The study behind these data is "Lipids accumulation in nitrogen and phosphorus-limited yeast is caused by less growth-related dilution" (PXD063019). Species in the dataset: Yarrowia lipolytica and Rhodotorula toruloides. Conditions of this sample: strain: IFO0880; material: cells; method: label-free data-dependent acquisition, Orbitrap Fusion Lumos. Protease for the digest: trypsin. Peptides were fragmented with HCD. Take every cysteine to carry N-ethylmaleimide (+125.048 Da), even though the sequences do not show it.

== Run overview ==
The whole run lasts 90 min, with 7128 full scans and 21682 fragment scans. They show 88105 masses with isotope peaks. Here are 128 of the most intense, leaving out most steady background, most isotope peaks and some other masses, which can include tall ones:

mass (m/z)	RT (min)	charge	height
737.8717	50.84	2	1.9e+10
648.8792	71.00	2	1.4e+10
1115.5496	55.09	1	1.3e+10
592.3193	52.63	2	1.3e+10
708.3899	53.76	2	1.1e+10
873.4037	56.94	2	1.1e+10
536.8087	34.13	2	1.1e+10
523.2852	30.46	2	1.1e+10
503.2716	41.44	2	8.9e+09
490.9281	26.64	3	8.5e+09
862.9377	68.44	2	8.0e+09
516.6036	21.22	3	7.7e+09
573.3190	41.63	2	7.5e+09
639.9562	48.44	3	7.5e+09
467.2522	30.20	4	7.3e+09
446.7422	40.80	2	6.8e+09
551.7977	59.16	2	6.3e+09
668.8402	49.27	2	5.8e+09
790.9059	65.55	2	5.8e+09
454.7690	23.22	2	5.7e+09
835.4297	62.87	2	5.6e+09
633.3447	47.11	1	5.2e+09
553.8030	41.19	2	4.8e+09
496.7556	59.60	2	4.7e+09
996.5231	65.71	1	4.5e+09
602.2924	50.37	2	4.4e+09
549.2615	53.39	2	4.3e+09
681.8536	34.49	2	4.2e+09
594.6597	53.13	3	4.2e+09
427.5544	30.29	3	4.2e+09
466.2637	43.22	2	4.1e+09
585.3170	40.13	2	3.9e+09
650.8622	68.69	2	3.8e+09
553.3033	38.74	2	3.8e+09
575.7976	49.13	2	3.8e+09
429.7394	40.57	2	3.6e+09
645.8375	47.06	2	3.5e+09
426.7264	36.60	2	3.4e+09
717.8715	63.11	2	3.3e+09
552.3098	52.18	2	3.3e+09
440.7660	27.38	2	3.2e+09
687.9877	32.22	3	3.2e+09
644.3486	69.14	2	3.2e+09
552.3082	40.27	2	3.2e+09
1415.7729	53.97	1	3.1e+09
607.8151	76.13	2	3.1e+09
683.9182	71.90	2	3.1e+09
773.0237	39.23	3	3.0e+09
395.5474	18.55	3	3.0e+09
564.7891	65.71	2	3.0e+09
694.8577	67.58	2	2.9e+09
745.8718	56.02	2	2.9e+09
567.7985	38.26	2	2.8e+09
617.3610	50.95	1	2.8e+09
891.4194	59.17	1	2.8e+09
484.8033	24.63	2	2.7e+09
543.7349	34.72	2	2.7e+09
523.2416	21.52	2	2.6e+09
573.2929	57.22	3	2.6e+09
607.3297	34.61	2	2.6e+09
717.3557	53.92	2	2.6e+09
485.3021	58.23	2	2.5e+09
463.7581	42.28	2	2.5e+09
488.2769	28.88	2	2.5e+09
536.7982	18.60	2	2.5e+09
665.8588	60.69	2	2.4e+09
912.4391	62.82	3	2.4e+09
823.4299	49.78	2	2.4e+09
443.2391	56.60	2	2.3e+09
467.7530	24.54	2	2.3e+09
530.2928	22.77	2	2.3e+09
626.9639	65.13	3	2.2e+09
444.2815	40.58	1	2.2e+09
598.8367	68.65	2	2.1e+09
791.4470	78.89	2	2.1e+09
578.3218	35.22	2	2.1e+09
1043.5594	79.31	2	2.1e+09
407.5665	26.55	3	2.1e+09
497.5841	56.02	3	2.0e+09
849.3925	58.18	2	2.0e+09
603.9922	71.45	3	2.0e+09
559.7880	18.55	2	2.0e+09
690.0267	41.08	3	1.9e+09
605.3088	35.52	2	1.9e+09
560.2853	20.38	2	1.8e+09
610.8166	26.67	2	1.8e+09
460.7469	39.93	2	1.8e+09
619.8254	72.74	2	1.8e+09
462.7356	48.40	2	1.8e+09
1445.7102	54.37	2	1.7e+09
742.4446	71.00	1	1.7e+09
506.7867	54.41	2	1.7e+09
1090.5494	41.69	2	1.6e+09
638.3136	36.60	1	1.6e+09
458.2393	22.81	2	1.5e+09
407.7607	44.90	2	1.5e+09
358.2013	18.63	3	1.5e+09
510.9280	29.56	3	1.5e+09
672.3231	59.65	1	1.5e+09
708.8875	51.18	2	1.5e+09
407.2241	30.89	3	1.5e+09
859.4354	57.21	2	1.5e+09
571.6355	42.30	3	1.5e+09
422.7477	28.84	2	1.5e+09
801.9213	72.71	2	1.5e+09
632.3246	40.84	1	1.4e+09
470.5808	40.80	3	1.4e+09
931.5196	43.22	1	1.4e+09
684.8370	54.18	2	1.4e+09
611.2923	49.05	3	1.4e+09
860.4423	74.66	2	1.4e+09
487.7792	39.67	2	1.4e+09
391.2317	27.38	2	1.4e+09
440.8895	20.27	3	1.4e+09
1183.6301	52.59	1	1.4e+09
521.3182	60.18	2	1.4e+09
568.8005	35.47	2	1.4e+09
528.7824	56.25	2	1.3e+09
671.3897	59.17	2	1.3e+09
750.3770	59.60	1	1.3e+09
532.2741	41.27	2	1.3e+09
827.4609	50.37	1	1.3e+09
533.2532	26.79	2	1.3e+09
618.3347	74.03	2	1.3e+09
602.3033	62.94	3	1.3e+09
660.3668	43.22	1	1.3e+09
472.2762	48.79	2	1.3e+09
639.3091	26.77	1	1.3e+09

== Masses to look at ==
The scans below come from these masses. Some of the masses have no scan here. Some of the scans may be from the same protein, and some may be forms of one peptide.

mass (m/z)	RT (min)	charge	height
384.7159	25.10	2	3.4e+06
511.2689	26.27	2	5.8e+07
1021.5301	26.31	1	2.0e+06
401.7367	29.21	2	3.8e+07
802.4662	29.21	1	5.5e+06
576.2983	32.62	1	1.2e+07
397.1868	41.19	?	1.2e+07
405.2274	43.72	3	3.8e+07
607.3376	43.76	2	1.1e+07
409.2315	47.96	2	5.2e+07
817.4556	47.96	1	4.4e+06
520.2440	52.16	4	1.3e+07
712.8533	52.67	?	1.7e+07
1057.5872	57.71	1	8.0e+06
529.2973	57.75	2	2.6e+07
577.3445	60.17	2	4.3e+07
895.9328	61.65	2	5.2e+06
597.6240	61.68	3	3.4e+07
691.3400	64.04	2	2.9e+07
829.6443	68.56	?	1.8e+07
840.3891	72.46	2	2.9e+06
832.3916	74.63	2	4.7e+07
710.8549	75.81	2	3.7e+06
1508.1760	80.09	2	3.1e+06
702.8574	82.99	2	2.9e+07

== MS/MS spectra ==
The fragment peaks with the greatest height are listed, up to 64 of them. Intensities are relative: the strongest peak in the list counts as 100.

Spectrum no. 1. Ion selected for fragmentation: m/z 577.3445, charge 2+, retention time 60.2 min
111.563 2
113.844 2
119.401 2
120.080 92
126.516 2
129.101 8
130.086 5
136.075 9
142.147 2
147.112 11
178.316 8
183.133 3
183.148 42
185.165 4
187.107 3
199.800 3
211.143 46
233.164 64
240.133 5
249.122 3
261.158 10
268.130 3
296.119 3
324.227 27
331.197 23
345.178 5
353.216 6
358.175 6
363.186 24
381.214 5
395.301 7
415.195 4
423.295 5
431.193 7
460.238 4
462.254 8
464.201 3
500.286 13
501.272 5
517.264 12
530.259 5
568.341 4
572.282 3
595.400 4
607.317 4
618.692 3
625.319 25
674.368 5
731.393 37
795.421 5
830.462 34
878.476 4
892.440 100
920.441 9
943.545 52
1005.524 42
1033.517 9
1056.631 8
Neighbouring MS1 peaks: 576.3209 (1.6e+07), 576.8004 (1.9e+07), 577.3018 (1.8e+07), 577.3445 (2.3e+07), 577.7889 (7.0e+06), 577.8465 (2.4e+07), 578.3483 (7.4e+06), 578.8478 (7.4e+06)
Explained peaks:
| m/z | ion |
|---|---|
| 129.101 | y_1-H2O |
| 130.086 | y_1-NH3 |
| 147.112 | y_1 |
| 183.148 | a_2 |
| 211.143 | b_2 |
| 324.227 | b_3 |
| 331.197 | y_3 |
| 395.301 | a_4 |
| 423.295 | b_4 |
| 460.238 | y_4 |
| 568.341 | prec-H2O^2 |
| 674.368 | y_6 |
| 731.393 | y_7 |
| 830.462 | y_8 |
| 943.545 | y_9 |
| 1056.631 | y_10 |
Peptide call: PLLVGTLEPSK 99%
From: Vacuolar import and degradation protein 21 (FGENESH: predicted gene_9.394, A0A0K3CKG9)

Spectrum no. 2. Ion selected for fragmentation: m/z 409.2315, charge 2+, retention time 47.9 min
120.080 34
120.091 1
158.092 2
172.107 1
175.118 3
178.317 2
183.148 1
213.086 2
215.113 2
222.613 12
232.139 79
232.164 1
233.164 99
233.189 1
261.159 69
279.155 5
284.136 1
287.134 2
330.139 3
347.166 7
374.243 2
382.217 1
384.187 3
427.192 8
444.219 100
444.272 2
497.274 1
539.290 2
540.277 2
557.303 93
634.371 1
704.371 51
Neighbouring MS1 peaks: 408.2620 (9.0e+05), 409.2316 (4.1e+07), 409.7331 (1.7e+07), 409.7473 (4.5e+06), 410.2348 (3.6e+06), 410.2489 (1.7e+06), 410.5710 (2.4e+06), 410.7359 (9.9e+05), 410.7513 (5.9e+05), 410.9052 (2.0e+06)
Explained peaks:
| m/z | ion |
|---|---|
| 120.080 | immonium F |
| 158.092 | y_1-NH3 |
| 175.118 | y_1 |
| 213.086 | internal PD |
| 215.113 | y_2-NH3 |
| 222.613 | y_4^2 |
| 232.139 | y_2 |
| 233.164 | a_2 |
| 261.159 | b_2 |
| 279.155 | y_5^2 |
| 330.139 | y_3-NH3 |
| 347.166 | y_3 |
| 374.243 | b_3 |
| 427.192 | y_4-NH3 |
| 444.219 | y_4 |
| 539.290 | y_5-H2O |
| 540.277 | y_5-NH3 |
| 557.303 | y_5 |
| 704.371 | y_6 |
Peptide call: IFLPDGR 99%
From: Copper radical oxidase (FGENESH: predicted gene_8.361, A0A0K3CJF1)

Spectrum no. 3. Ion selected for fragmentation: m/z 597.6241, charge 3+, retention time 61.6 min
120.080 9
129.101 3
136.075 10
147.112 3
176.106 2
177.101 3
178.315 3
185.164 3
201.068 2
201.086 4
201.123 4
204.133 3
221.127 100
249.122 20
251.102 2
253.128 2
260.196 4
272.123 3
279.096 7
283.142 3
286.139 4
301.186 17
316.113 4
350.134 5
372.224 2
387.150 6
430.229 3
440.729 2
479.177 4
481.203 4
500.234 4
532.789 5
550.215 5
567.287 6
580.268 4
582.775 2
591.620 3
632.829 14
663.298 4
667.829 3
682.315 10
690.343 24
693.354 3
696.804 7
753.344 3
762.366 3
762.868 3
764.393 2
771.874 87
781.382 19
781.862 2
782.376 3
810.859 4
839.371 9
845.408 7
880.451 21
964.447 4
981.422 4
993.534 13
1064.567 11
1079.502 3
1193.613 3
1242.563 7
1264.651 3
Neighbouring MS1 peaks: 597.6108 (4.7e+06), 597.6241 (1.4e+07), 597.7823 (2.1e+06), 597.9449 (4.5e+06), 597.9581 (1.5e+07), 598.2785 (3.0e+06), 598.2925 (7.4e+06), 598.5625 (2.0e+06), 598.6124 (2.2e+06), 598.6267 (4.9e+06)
Explained peaks:
| m/z | ion |
|---|---|
| 120.080 | immonium F |
| 129.101 | y_1-H2O |
| 136.075 | immonium Y |
| 147.112 | y_1 |
| 201.086 | internal AE |
| 204.133 | y_2 |
| 221.127 | a_2 |
| 249.122 | b_2 |
| 251.102 | internal YD-CO |
| 272.123 | internal AEA |
| 279.096 | internal YD |
| 301.186 | y_3 |
| 316.113 | internal DAE |
| 350.134 | internal YDA |
| 387.150 | internal DAEA |
| 430.229 | y_4 |
| 440.729 | y_8^2 |
| 479.177 | internal YDAE |
| 481.203 | internal VDHE |
| 532.789 | y_10^2 |
| 567.287 | y_5 |
| 591.620 | prec-H2O^3 |
| 632.829 | y_12^2 |
| 682.315 | y_6 |
| 690.343 | y_13^2 |
| 762.868 | y_14-H2O^2 |
| 771.874 | y_14^2 |
| 781.382 | y_7 |
| 845.408 | y_15^2 |
| 880.451 | y_8 |
| 993.534 | y_9 |
| 1064.567 | y_10 |
| 1193.613 | y_11 |
| 1264.651 | y_12 |
Peptide call: TFYDAEALVVDHEPGK 99%
From: BY PROTMAP: gi|472583956|gb|EMS21572.1| DNA ligase [Rhodosporidium toruloides NP11] (FGENESH: predicted gene_3.203, A0A0K3CFC3)

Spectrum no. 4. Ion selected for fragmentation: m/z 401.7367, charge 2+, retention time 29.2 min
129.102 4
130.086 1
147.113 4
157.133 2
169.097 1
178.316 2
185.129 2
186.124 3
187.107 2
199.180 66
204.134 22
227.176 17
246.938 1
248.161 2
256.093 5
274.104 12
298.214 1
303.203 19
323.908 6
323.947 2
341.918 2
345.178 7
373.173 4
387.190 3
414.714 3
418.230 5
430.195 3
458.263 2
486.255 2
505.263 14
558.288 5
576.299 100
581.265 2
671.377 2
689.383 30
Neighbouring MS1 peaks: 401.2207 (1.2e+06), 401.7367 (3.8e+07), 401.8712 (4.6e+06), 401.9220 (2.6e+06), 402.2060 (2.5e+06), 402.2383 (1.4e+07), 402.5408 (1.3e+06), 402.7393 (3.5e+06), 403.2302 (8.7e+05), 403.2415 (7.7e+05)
Explained peaks:
| m/z | ion |
|---|---|
| 129.102 | y_1-H2O |
| 130.086 | y_1-NH3 |
| 147.113 | y_1 |
| 157.133 | internal LA-CO |
| 185.129 | internal LA |
| 186.124 | y_2-H2O |
| 187.107 | y_2-NH3 |
| 199.180 | a_2 |
| 204.134 | y_2 |
| 227.176 | b_2 |
| 256.093 | internal ASD-H2O |
| 274.104 | internal ASD |
| 298.214 | b_3 |
| 303.203 | y_3 |
| 373.173 | internal ASDV |
| 387.190 | internal LASD |
| 418.230 | y_4 |
| 505.263 | y_5 |
| 558.288 | y_6-H2O |
| 576.299 | y_6 |
| 671.377 | y_7-H2O |
| 689.383 | y_7 |
Peptide call: LLASDVGK 99%
From: Copper radical oxidase (FGENESH: predicted gene_8.361, A0A0K3CJF1)

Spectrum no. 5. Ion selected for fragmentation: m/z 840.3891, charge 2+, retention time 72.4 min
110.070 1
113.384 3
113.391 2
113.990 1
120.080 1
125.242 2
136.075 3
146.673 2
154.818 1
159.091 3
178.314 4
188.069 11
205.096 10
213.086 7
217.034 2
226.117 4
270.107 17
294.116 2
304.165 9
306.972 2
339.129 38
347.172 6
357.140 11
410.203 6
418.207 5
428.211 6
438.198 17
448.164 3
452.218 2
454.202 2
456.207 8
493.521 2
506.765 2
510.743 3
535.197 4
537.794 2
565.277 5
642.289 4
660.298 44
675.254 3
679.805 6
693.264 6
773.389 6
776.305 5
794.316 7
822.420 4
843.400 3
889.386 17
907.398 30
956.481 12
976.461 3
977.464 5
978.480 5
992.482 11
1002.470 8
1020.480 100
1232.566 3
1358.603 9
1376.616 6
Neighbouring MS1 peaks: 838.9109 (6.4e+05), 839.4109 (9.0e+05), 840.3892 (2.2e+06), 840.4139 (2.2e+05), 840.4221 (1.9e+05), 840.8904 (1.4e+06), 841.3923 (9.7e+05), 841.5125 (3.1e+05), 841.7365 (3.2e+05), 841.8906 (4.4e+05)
Explained peaks:
| m/z | ion |
|---|---|
| 110.070 | immonium H |
| 136.075 | immonium Y |
| 159.091 | immonium W |
| 205.096 | y_1 |
| 213.086 | internal PD |
| 270.107 | internal PDG |
| 304.165 | y_2 |
| 357.140 | internal PDGS |
| 448.164 | b_3 |
| 454.202 | b_8^2 |
| 456.207 | internal PDGSV |
| 510.743 | b_9^2 |
| 535.197 | b_4 |
| 642.289 | y_6-H2O |
| 660.298 | y_6 |
| 675.254 | b_6-H2O |
| 679.805 | b_13-H2O^2 |
| 693.264 | b_6 |
| 773.389 | y_7 |
| 776.305 | b_7-H2O |
| 794.316 | b_7 |
| 843.400 | b_8-CH4SO |
| 889.386 | b_8-H2O |
| 907.398 | b_8 |
| 956.481 | b_9-CH4SO |
| 992.482 | a_9 |
| 1002.470 | b_9-H2O |
| 1020.480 | b_9 |
| 1232.566 | b_11 |
| 1358.603 | b_13-H2O |
| 1376.616 | b_13 |
Peptide call: M[+15.9949]YHSSATLLPDGSVW 70% / MYH[+15.9949]SSATLLPDGSVW 30%
The site of the modification is ambiguous.
From: Copper radical oxidase (FGENESH: predicted gene_8.361, A0A0K3CJF1)

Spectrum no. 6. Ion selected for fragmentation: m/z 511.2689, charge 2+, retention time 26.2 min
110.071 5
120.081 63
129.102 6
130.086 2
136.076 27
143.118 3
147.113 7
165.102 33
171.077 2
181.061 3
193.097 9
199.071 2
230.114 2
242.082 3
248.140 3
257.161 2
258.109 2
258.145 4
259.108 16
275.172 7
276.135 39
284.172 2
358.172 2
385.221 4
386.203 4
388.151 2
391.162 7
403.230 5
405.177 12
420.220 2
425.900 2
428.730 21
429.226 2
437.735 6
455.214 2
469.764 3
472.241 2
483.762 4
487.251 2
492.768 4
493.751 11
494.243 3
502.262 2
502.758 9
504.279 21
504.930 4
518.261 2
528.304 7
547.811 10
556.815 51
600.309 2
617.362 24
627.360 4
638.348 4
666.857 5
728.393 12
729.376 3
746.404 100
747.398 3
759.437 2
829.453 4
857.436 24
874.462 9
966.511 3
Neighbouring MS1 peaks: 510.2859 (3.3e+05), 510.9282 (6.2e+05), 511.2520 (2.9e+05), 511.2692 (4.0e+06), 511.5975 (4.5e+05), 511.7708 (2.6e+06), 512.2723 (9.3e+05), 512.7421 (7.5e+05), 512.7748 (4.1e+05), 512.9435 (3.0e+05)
Explained peaks:
| m/z | ion |
|---|---|
| 120.081 | immonium F |
| 129.102 | y_1-H2O |
| 130.086 | y_1-NH3 |
| 147.113 | y_1 |
| 230.114 | internal TQ |
| 248.140 | a_2 |
| 257.161 | y_2-H2O |
| 258.109 | internal QE |
| 258.145 | y_2-NH3 |
| 259.108 | b_2-NH3 |
| 275.172 | y_2 |
| 276.135 | b_2 |
| 358.172 | internal TQQ |
| 385.221 | y_3-H2O |
| 386.203 | y_3-NH3 |
| 388.151 | b_3-NH3 |
| 403.230 | y_3 |
| 405.177 | b_3 |
| 428.730 | y_7-H2O^2 |
| 429.226 | y_7-NH3^2 |
| 437.735 | y_7^2 |
| 472.241 | internal QELT |
| 487.251 | y_4-NH3 |
| 502.262 | prec-H2O^2 |
| 502.758 | prec-NH3^2 |
| 504.279 | y_4 |
| 518.261 | b_4 |
| 617.362 | y_5 |
| 728.393 | y_6-H2O |
| 729.376 | y_6-NH3 |
| 746.404 | y_6 |
| 857.436 | y_7-NH3 |
| 874.462 | y_7 |
Peptide call: FQELTQQK 99%
From: BY PROTMAP: gi|472583956|gb|EMS21572.1| DNA ligase [Rhodosporidium toruloides NP11] (FGENESH: predicted gene_3.203, A0A0K3CFC3)

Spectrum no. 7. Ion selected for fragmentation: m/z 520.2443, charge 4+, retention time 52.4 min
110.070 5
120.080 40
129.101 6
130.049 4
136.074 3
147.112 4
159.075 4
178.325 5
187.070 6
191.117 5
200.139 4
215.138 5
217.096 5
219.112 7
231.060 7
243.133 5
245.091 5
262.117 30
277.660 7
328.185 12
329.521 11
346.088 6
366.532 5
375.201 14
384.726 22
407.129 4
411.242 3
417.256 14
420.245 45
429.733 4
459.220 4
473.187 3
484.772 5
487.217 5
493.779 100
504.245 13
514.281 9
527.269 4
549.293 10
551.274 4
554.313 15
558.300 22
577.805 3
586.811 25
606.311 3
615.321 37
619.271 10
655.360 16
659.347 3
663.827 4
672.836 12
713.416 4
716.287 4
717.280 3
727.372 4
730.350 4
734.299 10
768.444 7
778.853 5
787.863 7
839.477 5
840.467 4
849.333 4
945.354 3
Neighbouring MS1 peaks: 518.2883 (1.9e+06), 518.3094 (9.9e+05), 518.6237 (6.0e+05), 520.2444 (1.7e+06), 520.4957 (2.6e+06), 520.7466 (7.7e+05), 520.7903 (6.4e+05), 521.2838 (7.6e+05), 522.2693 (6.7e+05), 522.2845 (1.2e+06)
Explained peaks:
| m/z | ion |
|---|---|
| 110.070 | immonium H |
| 120.080 | immonium F |
| 129.101 | y_1-H2O |
| 147.112 | y_1 |
| 159.075 | internal GE-CO |
| 187.070 | internal GE |
| 191.117 | internal FA-CO |
| 215.138 | internal LT |
| 219.112 | internal FA |
| 231.060 | internal DD |
| 243.133 | internal LE |
| 245.091 | b_2-NH3 |
| 262.117 | b_2 |
| 277.660 | y_5^2 |
| 328.185 | y_6^2 |
| 329.521 | y_9^3 |
| 346.088 | internal DDD |
| 375.201 | b_3 |
| 384.726 | y_7^2 |
| 411.242 | y_8-H2O^2 |
| 417.256 | y_4 |
| 420.245 | y_8^2 |
| 473.187 | internal LEDD |
| 484.772 | y_9-H2O^2 |
| 487.217 | b_4-NH3 |
| 493.779 | y_9^2 |
| 504.245 | b_4 |
| 549.293 | y_10-H2O^2 |
| 554.313 | y_5 |
| 558.300 | y_10^2 |
| 577.805 | y_11-H2O^2 |
| 586.811 | y_11^2 |
| 606.311 | y_12-H2O^2 |
| 615.321 | y_12^2 |
| 619.271 | b_5 |
| 655.360 | y_6 |
| 663.827 | y_13-H2O^2 |
| 672.836 | y_13^2 |
| 716.287 | b_6-H2O |
| 730.350 | y_14^2 |
| 734.299 | b_6 |
| 768.444 | y_7 |
| 778.853 | y_15-H2O^2 |
| 787.863 | y_15^2 |
| 839.477 | y_8 |
| 849.333 | b_7 |
| 945.354 | b_9-H2O |
Peptide call: FNLEDDDGGEFALTHGGRK 99%
From: Nucleolar protein 14 (AAT19DRAFT_13905, A0A2T0AA50)

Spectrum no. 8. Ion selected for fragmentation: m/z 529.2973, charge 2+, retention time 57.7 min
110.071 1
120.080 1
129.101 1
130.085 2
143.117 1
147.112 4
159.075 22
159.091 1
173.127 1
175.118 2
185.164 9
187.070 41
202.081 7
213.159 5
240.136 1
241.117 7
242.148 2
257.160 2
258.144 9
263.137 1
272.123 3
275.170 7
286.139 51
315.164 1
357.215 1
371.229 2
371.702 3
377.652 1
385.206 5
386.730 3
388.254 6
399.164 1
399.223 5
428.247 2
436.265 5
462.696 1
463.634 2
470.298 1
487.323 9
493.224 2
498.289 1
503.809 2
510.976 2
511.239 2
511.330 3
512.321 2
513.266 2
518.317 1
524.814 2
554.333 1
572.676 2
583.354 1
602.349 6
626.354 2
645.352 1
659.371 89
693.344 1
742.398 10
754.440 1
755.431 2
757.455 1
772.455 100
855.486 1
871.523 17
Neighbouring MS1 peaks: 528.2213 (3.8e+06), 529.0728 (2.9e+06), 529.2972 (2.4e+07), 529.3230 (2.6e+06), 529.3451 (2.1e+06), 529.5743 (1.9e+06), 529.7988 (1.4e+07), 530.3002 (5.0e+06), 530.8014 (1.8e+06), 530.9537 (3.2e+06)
Explained peaks:
| m/z | ion |
|---|---|
| 129.101 | y_1-H2O |
| 130.085 | y_1-NH3 |
| 147.112 | y_1 |
| 159.075 | a_2 |
| 185.164 | internal VL-CO |
| 187.070 | b_2 |
| 213.159 | internal VL |
| 242.148 | internal LQ |
| 257.160 | y_2-H2O |
| 258.144 | a_3 |
| 272.123 | internal GDV |
| 275.170 | y_2 |
| 286.139 | b_3 |
| 371.229 | y_3-NH3 |
| 385.206 | internal VLGD |
| 386.730 | y_7^2 |
| 388.254 | y_3 |
| 399.223 | b_4 |
| 436.265 | y_8^2 |
| 470.298 | y_4-NH3 |
| 487.323 | y_4 |
| 602.349 | y_5 |
| 659.371 | y_6 |
| 754.440 | y_7-H2O |
| 755.431 | y_7-NH3 |
| 772.455 | y_7 |
| 871.523 | y_8 |
Peptide call: DAVLGDVLQK 99%
From: Vacuolar import and degradation protein 21 (FGENESH: predicted gene_9.394, A0A0K3CKG9)

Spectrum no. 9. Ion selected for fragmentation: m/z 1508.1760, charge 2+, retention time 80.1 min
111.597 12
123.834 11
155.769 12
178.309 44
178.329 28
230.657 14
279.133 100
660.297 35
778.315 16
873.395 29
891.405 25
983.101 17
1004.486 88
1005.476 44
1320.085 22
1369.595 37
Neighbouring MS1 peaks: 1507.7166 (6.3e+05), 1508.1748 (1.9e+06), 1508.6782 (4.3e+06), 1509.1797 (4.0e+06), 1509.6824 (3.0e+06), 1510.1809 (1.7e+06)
Explained peaks:
| m/z | ion |
|---|---|
| 279.133 | y_2 |
| 660.297 | internal PNADYV |
| 778.315 | b_7 |
| 873.395 | b_8-H2O |
| 891.405 | b_8 |
| 1004.486 | b_9 |
Peptide call: MYHSSATLLPDGSVWSSGSNPNADYVPY 60%
From: Copper radical oxidase (FGENESH: predicted gene_8.361, A0A0K3CJF1), if the peptide is right

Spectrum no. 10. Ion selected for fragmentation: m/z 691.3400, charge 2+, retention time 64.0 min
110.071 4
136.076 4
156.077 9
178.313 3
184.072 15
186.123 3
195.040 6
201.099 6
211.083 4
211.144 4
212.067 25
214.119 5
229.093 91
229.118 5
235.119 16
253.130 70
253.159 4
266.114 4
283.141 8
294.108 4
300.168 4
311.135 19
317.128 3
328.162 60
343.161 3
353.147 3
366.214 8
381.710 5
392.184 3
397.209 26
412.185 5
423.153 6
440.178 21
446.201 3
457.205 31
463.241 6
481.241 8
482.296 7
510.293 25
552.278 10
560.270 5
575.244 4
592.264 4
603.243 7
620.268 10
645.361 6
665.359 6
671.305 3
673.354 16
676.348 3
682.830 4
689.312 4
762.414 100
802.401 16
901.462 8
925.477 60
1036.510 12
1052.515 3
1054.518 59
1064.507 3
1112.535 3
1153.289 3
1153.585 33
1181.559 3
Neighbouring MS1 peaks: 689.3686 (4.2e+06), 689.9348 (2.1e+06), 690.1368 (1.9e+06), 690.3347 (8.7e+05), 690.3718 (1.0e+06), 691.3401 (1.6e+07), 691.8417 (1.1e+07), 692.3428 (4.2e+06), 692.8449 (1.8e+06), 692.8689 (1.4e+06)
Explained peaks:
| m/z | ion |
|---|---|
| 110.071 | immonium H |
| 136.076 | immonium Y |
| 156.077 | y_1 |
| 186.123 | internal NV-CO |
| 201.099 | a_2 |
| 211.083 | b_2-H2O |
| 211.144 | internal PL |
| 212.067 | b_2-NH3 |
| 214.119 | internal NV |
| 229.093 | b_2 |
| 229.118 | internal VE |
| 235.119 | y_2-H2O |
| 253.130 | y_2 |
| 300.168 | a_3 |
| 311.135 | b_3-NH3 |
| 328.162 | b_3 |
| 343.161 | internal NVE |
| 366.214 | y_3 |
| 381.710 | y_7^2 |
| 392.184 | internal VEY |
| 397.209 | internal PLAD |
| 440.178 | b_4-NH3 |
| 457.205 | b_4 |
| 463.241 | y_8^2 |
| 481.241 | y_4 |
| 510.293 | internal PLADI |
| 552.278 | y_5 |
| 603.243 | b_5-NH3 |
| 620.268 | b_5 |
| 665.359 | y_6 |
| 682.830 | prec-NH3^2 |
| 762.414 | y_7 |
| 925.477 | y_8 |
| 1036.510 | y_9-H2O |
| 1054.518 | y_9 |
| 1112.535 | b_10-NH3 |
| 1153.585 | y_10 |
Peptide call: NNVEYPLADIPH 99%
From: Copper radical oxidase (FGENESH: predicted gene_8.361, A0A0K3CJF1)

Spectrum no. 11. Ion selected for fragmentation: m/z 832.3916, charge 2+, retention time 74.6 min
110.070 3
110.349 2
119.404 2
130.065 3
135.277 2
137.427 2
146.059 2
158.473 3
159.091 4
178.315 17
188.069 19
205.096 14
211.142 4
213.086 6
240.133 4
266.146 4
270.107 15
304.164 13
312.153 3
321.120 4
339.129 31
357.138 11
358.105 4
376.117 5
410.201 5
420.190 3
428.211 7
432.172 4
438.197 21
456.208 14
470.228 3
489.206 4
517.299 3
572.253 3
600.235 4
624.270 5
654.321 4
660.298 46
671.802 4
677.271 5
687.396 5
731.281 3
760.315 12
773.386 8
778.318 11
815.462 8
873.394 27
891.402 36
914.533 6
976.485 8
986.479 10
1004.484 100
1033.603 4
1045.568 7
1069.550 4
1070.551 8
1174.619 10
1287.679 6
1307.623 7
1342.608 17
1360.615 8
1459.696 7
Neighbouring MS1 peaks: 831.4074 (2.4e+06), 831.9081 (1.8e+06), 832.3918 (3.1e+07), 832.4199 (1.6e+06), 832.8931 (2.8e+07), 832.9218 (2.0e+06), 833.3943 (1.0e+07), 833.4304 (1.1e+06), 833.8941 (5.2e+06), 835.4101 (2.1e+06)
Explained peaks:
| m/z | ion |
|---|---|
| 110.070 | immonium H |
| 159.091 | immonium W |
| 205.096 | y_1 |
| 211.142 | internal LP |
| 213.086 | internal PD |
| 270.107 | internal PDG |
| 304.164 | y_2 |
| 357.138 | internal PDGS |
| 432.172 | b_3 |
| 456.208 | internal PDGSV |
| 660.298 | y_6 |
| 671.802 | b_13-H2O^2 |
| 677.271 | b_6 |
| 760.315 | b_7-H2O |
| 773.386 | y_7 |
| 778.318 | b_7 |
| 873.394 | b_8-H2O |
| 891.402 | b_8 |
| 976.485 | a_9 |
| 986.479 | b_9-H2O |
| 1004.484 | b_9 |
| 1342.608 | b_13-H2O |
| 1360.615 | b_13 |
| 1459.696 | b_14 |
Peptide call: MYHSSATLLPDGSVW 99%
From: Copper radical oxidase (FGENESH: predicted gene_8.361, A0A0K3CJF1)

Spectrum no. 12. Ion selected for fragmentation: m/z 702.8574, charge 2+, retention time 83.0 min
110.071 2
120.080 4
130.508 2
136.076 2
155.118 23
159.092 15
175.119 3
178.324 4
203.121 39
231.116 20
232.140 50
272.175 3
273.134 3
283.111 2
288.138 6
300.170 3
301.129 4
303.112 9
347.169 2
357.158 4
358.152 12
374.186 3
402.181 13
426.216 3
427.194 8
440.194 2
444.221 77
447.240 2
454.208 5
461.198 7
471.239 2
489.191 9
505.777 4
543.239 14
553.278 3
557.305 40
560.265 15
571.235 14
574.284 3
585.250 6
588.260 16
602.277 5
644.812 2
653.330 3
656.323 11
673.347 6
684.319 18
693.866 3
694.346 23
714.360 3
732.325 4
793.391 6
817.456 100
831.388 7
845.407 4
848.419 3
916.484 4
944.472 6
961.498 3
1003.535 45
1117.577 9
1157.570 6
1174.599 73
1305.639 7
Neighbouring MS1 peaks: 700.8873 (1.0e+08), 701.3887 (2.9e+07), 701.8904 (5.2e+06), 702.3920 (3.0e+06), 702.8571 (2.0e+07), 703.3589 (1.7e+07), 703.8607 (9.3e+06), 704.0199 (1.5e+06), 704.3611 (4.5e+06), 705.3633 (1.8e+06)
Against scan 2, this peptide measures about 587.25 Da heavier. Recurring here: scan 2's y_1, y_2, y_3, y_4 and y_5. Shifted by that mass: scan 2's b_2 to 848.419 (b_7 here), b_3 to 961.498 (b_8 here).
Explained peaks:
| m/z | ion |
|---|---|
| 120.080 | immonium F |
| 159.092 | immonium W |
| 175.119 | y_1 |
| 203.121 | a_2 |
| 231.116 | b_2 |
| 232.140 | y_2 |
| 272.175 | internal WI-CO |
| 273.134 | internal NW-CO |
| 288.138 | b_3 |
| 300.170 | internal WI |
| 301.129 | internal NW |
| 303.112 | internal MGN |
| 347.169 | y_3 |
| 358.152 | internal GNW |
| 374.186 | a_4 |
| 402.181 | b_4 |
| 427.194 | y_4-NH3 |
| 444.221 | y_4 |
| 447.240 | internal WIF |
| 471.239 | internal GNWI |
| 489.191 | internal MGNW |
| 557.305 | y_5 |
| 560.265 | a_5 |
| 571.235 | b_5-NH3 |
| 588.260 | b_5 |
| 644.812 | y_11-NH3^2 |
| 653.330 | y_11^2 |
| 684.319 | b_6-NH3 |
| 694.346 | prec-NH3^2 |
| 817.456 | y_7 |
| 831.388 | b_7-NH3 |
| 848.419 | b_7 |
| 944.472 | b_8-NH3 |
| 961.498 | b_8 |
| 1003.535 | y_8 |
| 1117.577 | y_9 |
| 1157.570 | y_10-NH3 |
| 1174.599 | y_10 |
| 1305.639 | y_11 |
Peptide call: VMGNWIFLPDGR 99%
From: Copper radical oxidase (FGENESH: predicted gene_8.361, A0A0K3CJF1)

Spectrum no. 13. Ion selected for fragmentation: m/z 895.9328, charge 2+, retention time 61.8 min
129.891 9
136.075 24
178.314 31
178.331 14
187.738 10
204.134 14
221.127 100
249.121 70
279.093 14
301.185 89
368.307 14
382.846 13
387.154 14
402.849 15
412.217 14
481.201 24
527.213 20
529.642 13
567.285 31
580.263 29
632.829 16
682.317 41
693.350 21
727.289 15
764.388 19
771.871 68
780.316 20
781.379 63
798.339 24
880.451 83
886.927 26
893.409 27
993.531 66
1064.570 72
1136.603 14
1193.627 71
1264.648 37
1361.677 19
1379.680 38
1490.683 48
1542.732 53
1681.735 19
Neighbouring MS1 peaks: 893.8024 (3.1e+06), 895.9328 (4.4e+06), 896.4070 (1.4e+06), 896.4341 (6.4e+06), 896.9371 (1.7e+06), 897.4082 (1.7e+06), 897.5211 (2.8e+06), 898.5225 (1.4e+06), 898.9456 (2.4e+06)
Same neutral mass as scan 3, in a different charge state and at about the same time. Shared peaks include scan 3's y_7, y_8, y_9, y_10, y_11, y_12, y_12^2 and y_14^2.
Explained peaks:
| m/z | ion |
|---|---|
| 136.075 | immonium Y |
| 204.134 | y_2 |
| 221.127 | a_2 |
| 249.121 | b_2 |
| 301.185 | y_3 |
| 412.217 | y_4-H2O |
| 481.201 | internal VDHE |
| 527.213 | b_4 |
| 567.285 | y_5 |
| 632.829 | y_12^2 |
| 682.317 | y_6 |
| 727.289 | b_6 |
| 771.871 | y_14^2 |
| 780.316 | b_7-H2O |
| 781.379 | y_7 |
| 798.339 | b_7 |
| 880.451 | y_8 |
| 886.927 | prec-H2O^2 |
| 893.409 | b_8-H2O |
| 993.531 | y_9 |
| 1064.570 | y_10 |
| 1193.627 | y_11 |
| 1264.648 | y_12 |
| 1361.677 | y_13-H2O |
| 1379.680 | y_13 |
| 1490.683 | b_13 |
| 1542.732 | y_14 |
Peptide call: TFYDAEALVVDHEPGK 99%
From: BY PROTMAP: gi|472583956|gb|EMS21572.1| DNA ligase [Rhodosporidium toruloides NP11] (FGENESH: predicted gene_3.203, A0A0K3CFC3)

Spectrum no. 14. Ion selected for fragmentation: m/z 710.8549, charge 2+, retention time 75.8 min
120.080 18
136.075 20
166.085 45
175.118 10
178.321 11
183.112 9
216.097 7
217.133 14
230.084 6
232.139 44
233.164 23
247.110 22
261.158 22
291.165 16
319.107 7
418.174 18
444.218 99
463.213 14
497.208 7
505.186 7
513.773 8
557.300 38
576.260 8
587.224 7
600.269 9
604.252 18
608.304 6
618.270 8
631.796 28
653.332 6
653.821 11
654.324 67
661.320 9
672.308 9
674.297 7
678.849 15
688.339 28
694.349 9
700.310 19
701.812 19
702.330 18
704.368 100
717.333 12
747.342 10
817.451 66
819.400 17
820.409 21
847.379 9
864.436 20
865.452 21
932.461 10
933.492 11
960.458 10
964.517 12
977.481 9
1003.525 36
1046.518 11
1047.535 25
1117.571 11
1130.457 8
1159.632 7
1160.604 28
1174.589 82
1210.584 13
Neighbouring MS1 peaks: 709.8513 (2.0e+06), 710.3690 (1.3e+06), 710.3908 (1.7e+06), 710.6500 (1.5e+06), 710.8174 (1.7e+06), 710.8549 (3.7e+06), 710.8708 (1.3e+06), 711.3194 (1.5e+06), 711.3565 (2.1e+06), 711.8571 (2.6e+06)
Relative to scan 12, the neutral mass is about 16.00 Da heavier. Shared peaks include scan 12's y_1, y_2, y_4, y_5, y_7, y_8, y_9 and y_10. Shifted by that mass, divided by the ion's charge: that scan's b_2 to 247.110, b_4 to 418.174, b_5 to 604.252, b_8 to 977.481, y_11^2 to 661.320.
Explained peaks:
| m/z | ion |
|---|---|
| 120.080 | immonium F |
| 175.118 | y_1 |
| 183.112 | b_2-CH4SO |
| 232.139 | y_2 |
| 233.164 | internal IF-CO |
| 247.110 | b_2 |
| 261.158 | internal IF |
| 319.107 | internal M[+15.9949]GN |
| 418.174 | b_4 |
| 444.218 | y_4 |
| 505.186 | internal M[+15.9949]GNW |
| 557.300 | y_5 |
| 576.260 | a_5 |
| 587.224 | b_5-NH3 |
| 604.252 | b_5 |
| 653.332 | b_6-CH4SO |
| 661.320 | y_11^2 |
| 678.849 | prec-CH4SO^2 |
| 700.310 | b_6-NH3 |
| 704.368 | y_6 |
| 717.333 | b_6 |
| 817.451 | y_7 |
| 847.379 | b_7-NH3 |
| 960.458 | b_8-NH3 |
| 977.481 | b_8 |
| 1003.525 | y_8 |
| 1117.571 | y_9 |
| 1174.589 | y_10 |
Peptide call: VM[+15.9949]GNWIFLPDGR 99%
From: Copper radical oxidase (FGENESH: predicted gene_8.361, A0A0K3CJF1)

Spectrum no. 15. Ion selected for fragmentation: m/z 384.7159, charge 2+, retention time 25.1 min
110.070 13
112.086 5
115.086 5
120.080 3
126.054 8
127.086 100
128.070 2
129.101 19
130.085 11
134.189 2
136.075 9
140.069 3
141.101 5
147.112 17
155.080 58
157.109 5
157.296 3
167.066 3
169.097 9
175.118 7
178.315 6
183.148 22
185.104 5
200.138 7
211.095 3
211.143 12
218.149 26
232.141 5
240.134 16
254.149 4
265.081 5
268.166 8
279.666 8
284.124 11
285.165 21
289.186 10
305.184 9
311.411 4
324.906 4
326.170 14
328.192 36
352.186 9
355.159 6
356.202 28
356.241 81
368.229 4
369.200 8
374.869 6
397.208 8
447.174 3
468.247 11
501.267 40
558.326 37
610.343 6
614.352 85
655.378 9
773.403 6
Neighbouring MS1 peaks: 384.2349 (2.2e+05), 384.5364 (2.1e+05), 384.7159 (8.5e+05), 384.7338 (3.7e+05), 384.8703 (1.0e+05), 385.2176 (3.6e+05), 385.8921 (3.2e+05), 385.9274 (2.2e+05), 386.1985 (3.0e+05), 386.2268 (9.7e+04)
Explained peaks:
| m/z | ion |
|---|---|
| 127.086 | a_2 |
| 129.101 | y_1-H2O |
| 130.085 | y_1-NH3 |
| 141.101 | internal PA-CO |
| 147.112 | y_1 |
| 155.080 | b_2 |
| 169.097 | internal PA |
| 183.148 | internal PL-CO |
| 200.138 | y_2-H2O |
| 211.143 | internal PL |
| 218.149 | y_2 |
| 240.134 | internal PAA |
| 268.166 | b_3 |
| 284.124 | internal DPA |
| 289.186 | y_3 |
| 326.170 | internal PLD |
| 355.159 | internal DPAA |
| 356.202 | y_7^2 |
| 368.229 | y_4-H2O |
| 397.208 | internal LDPA |
| 501.267 | y_5 |
| 614.352 | y_6 |
Peptide call: GPLDPAAK 85%
From: Nucleolar protein 14 (AAT19DRAFT_13905, A0A2T0AA50)

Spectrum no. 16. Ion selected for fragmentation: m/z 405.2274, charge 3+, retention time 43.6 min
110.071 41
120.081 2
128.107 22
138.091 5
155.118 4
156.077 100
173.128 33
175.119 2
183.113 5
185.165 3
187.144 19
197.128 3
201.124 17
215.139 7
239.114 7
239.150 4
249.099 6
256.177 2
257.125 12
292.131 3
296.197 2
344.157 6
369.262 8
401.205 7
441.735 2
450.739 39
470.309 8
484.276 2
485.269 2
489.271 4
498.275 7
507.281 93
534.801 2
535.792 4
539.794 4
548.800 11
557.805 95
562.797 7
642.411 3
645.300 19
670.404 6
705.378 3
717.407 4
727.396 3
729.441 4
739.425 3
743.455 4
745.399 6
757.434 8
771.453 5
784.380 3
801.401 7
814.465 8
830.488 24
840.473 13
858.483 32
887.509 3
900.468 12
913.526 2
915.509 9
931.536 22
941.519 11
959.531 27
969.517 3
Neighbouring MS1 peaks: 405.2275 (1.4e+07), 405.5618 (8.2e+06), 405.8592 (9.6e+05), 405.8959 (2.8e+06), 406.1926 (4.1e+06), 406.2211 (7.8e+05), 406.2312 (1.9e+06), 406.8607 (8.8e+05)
Explained peaks:
| m/z | ion |
|---|---|
| 110.071 | immonium H |
| 120.081 | immonium F |
| 156.077 | y_1 |
| 173.128 | a_2 |
| 183.113 | b_2-H2O |
| 187.144 | internal TL-CO |
| 197.128 | internal TL-H2O |
| 201.124 | b_2 |
| 215.139 | internal TL |
| 239.114 | y_2-H2O |
| 256.177 | internal VR |
| 257.125 | y_2 |
| 292.131 | internal GFS |
| 296.197 | b_3-H2O |
| 344.157 | y_3 |
| 369.262 | internal LVR |
| 401.205 | y_7^2 |
| 441.735 | y_8-H2O^2 |
| 450.739 | y_8^2 |
| 470.309 | internal TLVR |
| 498.275 | y_9-H2O^2 |
| 507.281 | y_9^2 |
| 548.800 | y_10-H2O^2 |
| 557.805 | y_10^2 |
| 645.300 | y_6 |
| 784.380 | y_7-NH3 |
| 801.401 | y_7 |
| 900.468 | y_8 |
Peptide call: VTLVRPGFSTH 99%
From: Copper radical oxidase (FGENESH: predicted gene_8.361, A0A0K3CJF1)

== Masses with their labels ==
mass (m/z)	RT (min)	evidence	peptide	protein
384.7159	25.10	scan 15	GPLDPAAK	Nucleolar protein 14 (A0A2T0AA50)
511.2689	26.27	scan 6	FQELTQQK	BY PROTMAP: gi|472583956|gb|EMS21572.1| DNA ligase [Rhodosporidium toruloides NP11] (A0A0K3CFC3)
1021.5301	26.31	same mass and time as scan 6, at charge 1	FQELTQQK	BY PROTMAP: gi|472583956|gb|EMS21572.1| DNA ligase [Rhodosporidium toruloides NP11] (A0A0K3CFC3)
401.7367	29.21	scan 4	LLASDVGK	Copper radical oxidase (A0A0K3CJF1)
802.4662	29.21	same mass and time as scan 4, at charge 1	LLASDVGK	Copper radical oxidase (A0A0K3CJF1)
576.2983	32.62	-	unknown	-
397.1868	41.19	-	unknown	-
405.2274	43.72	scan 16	VTLVRPGFSTH	Copper radical oxidase (A0A0K3CJF1)
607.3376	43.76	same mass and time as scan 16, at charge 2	VTLVRPGFSTH	Copper radical oxidase (A0A0K3CJF1)
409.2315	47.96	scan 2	IFLPDGR	Copper radical oxidase (A0A0K3CJF1)
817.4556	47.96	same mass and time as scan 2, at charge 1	IFLPDGR	Copper radical oxidase (A0A0K3CJF1)
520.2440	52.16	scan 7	FNLEDDDGGEFALTHGGRK	Nucleolar protein 14 (A0A2T0AA50)
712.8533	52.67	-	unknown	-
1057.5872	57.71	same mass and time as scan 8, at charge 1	DAVLGDVLQK	Vacuolar import and degradation protein 21 (A0A0K3CKG9)
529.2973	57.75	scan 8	DAVLGDVLQK	Vacuolar import and degradation protein 21 (A0A0K3CKG9)
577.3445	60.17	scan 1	PLLVGTLEPSK	Vacuolar import and degradation protein 21 (A0A0K3CKG9)
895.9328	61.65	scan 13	TFYDAEALVVDHEPGK	BY PROTMAP: gi|472583956|gb|EMS21572.1| DNA ligase [Rhodosporidium toruloides NP11] (A0A0K3CFC3)
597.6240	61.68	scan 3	TFYDAEALVVDHEPGK	BY PROTMAP: gi|472583956|gb|EMS21572.1| DNA ligase [Rhodosporidium toruloides NP11] (A0A0K3CFC3)
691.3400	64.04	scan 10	NNVEYPLADIPH	Copper radical oxidase (A0A0K3CJF1)
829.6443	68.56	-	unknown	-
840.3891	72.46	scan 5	M[+15.9949]YHSSATLLPDGSVW (site uncertain)	Copper radical oxidase (A0A0K3CJF1)
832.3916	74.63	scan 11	MYHSSATLLPDGSVW	Copper radical oxidase (A0A0K3CJF1)
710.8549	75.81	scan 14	VM[+15.9949]GNWIFLPDGR	Copper radical oxidase (A0A0K3CJF1)
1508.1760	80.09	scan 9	MYHSSATLLPDGSVWSSGSNPNADYVPY (uncertain)	Copper radical oxidase (A0A0K3CJF1), if the peptide is right
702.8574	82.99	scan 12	VMGNWIFLPDGR	Copper radical oxidase (A0A0K3CJF1)

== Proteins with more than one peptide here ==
- Scans 1 and 8: 2 peptides of Vacuolar import and degradation protein 21 (FGENESH: predicted gene_9.394, A0A0K3CKG9). These scans cover residues 687-697 and 741-750 of its 1056 residues.
- Scans 2, 4, 5, 10, 11, 12, 14 and 16: 6 peptides of Copper radical oxidase (FGENESH: predicted gene_8.361, A0A0K3CJF1). These scans cover residues 250-261, 337-348, 406-420, 479-486 and 495-505 of its 658 residues. Scan 9 may belong here too.
- Scans 3, 6 and 13: 2 peptides of BY PROTMAP: gi|472583956|gb|EMS21572.1| DNA ligase [Rhodosporidium toruloides NP11] (FGENESH: predicted gene_3.203, A0A0K3CFC3). These scans cover residues 448-463 and 509-516 of its 545 residues.
- Scans 7 and 15: 2 peptides of Nucleolar protein 14 (AAT19DRAFT_13905, A0A2T0AA50). These scans cover residues 150-168 and 696-703 of its 1067 residues.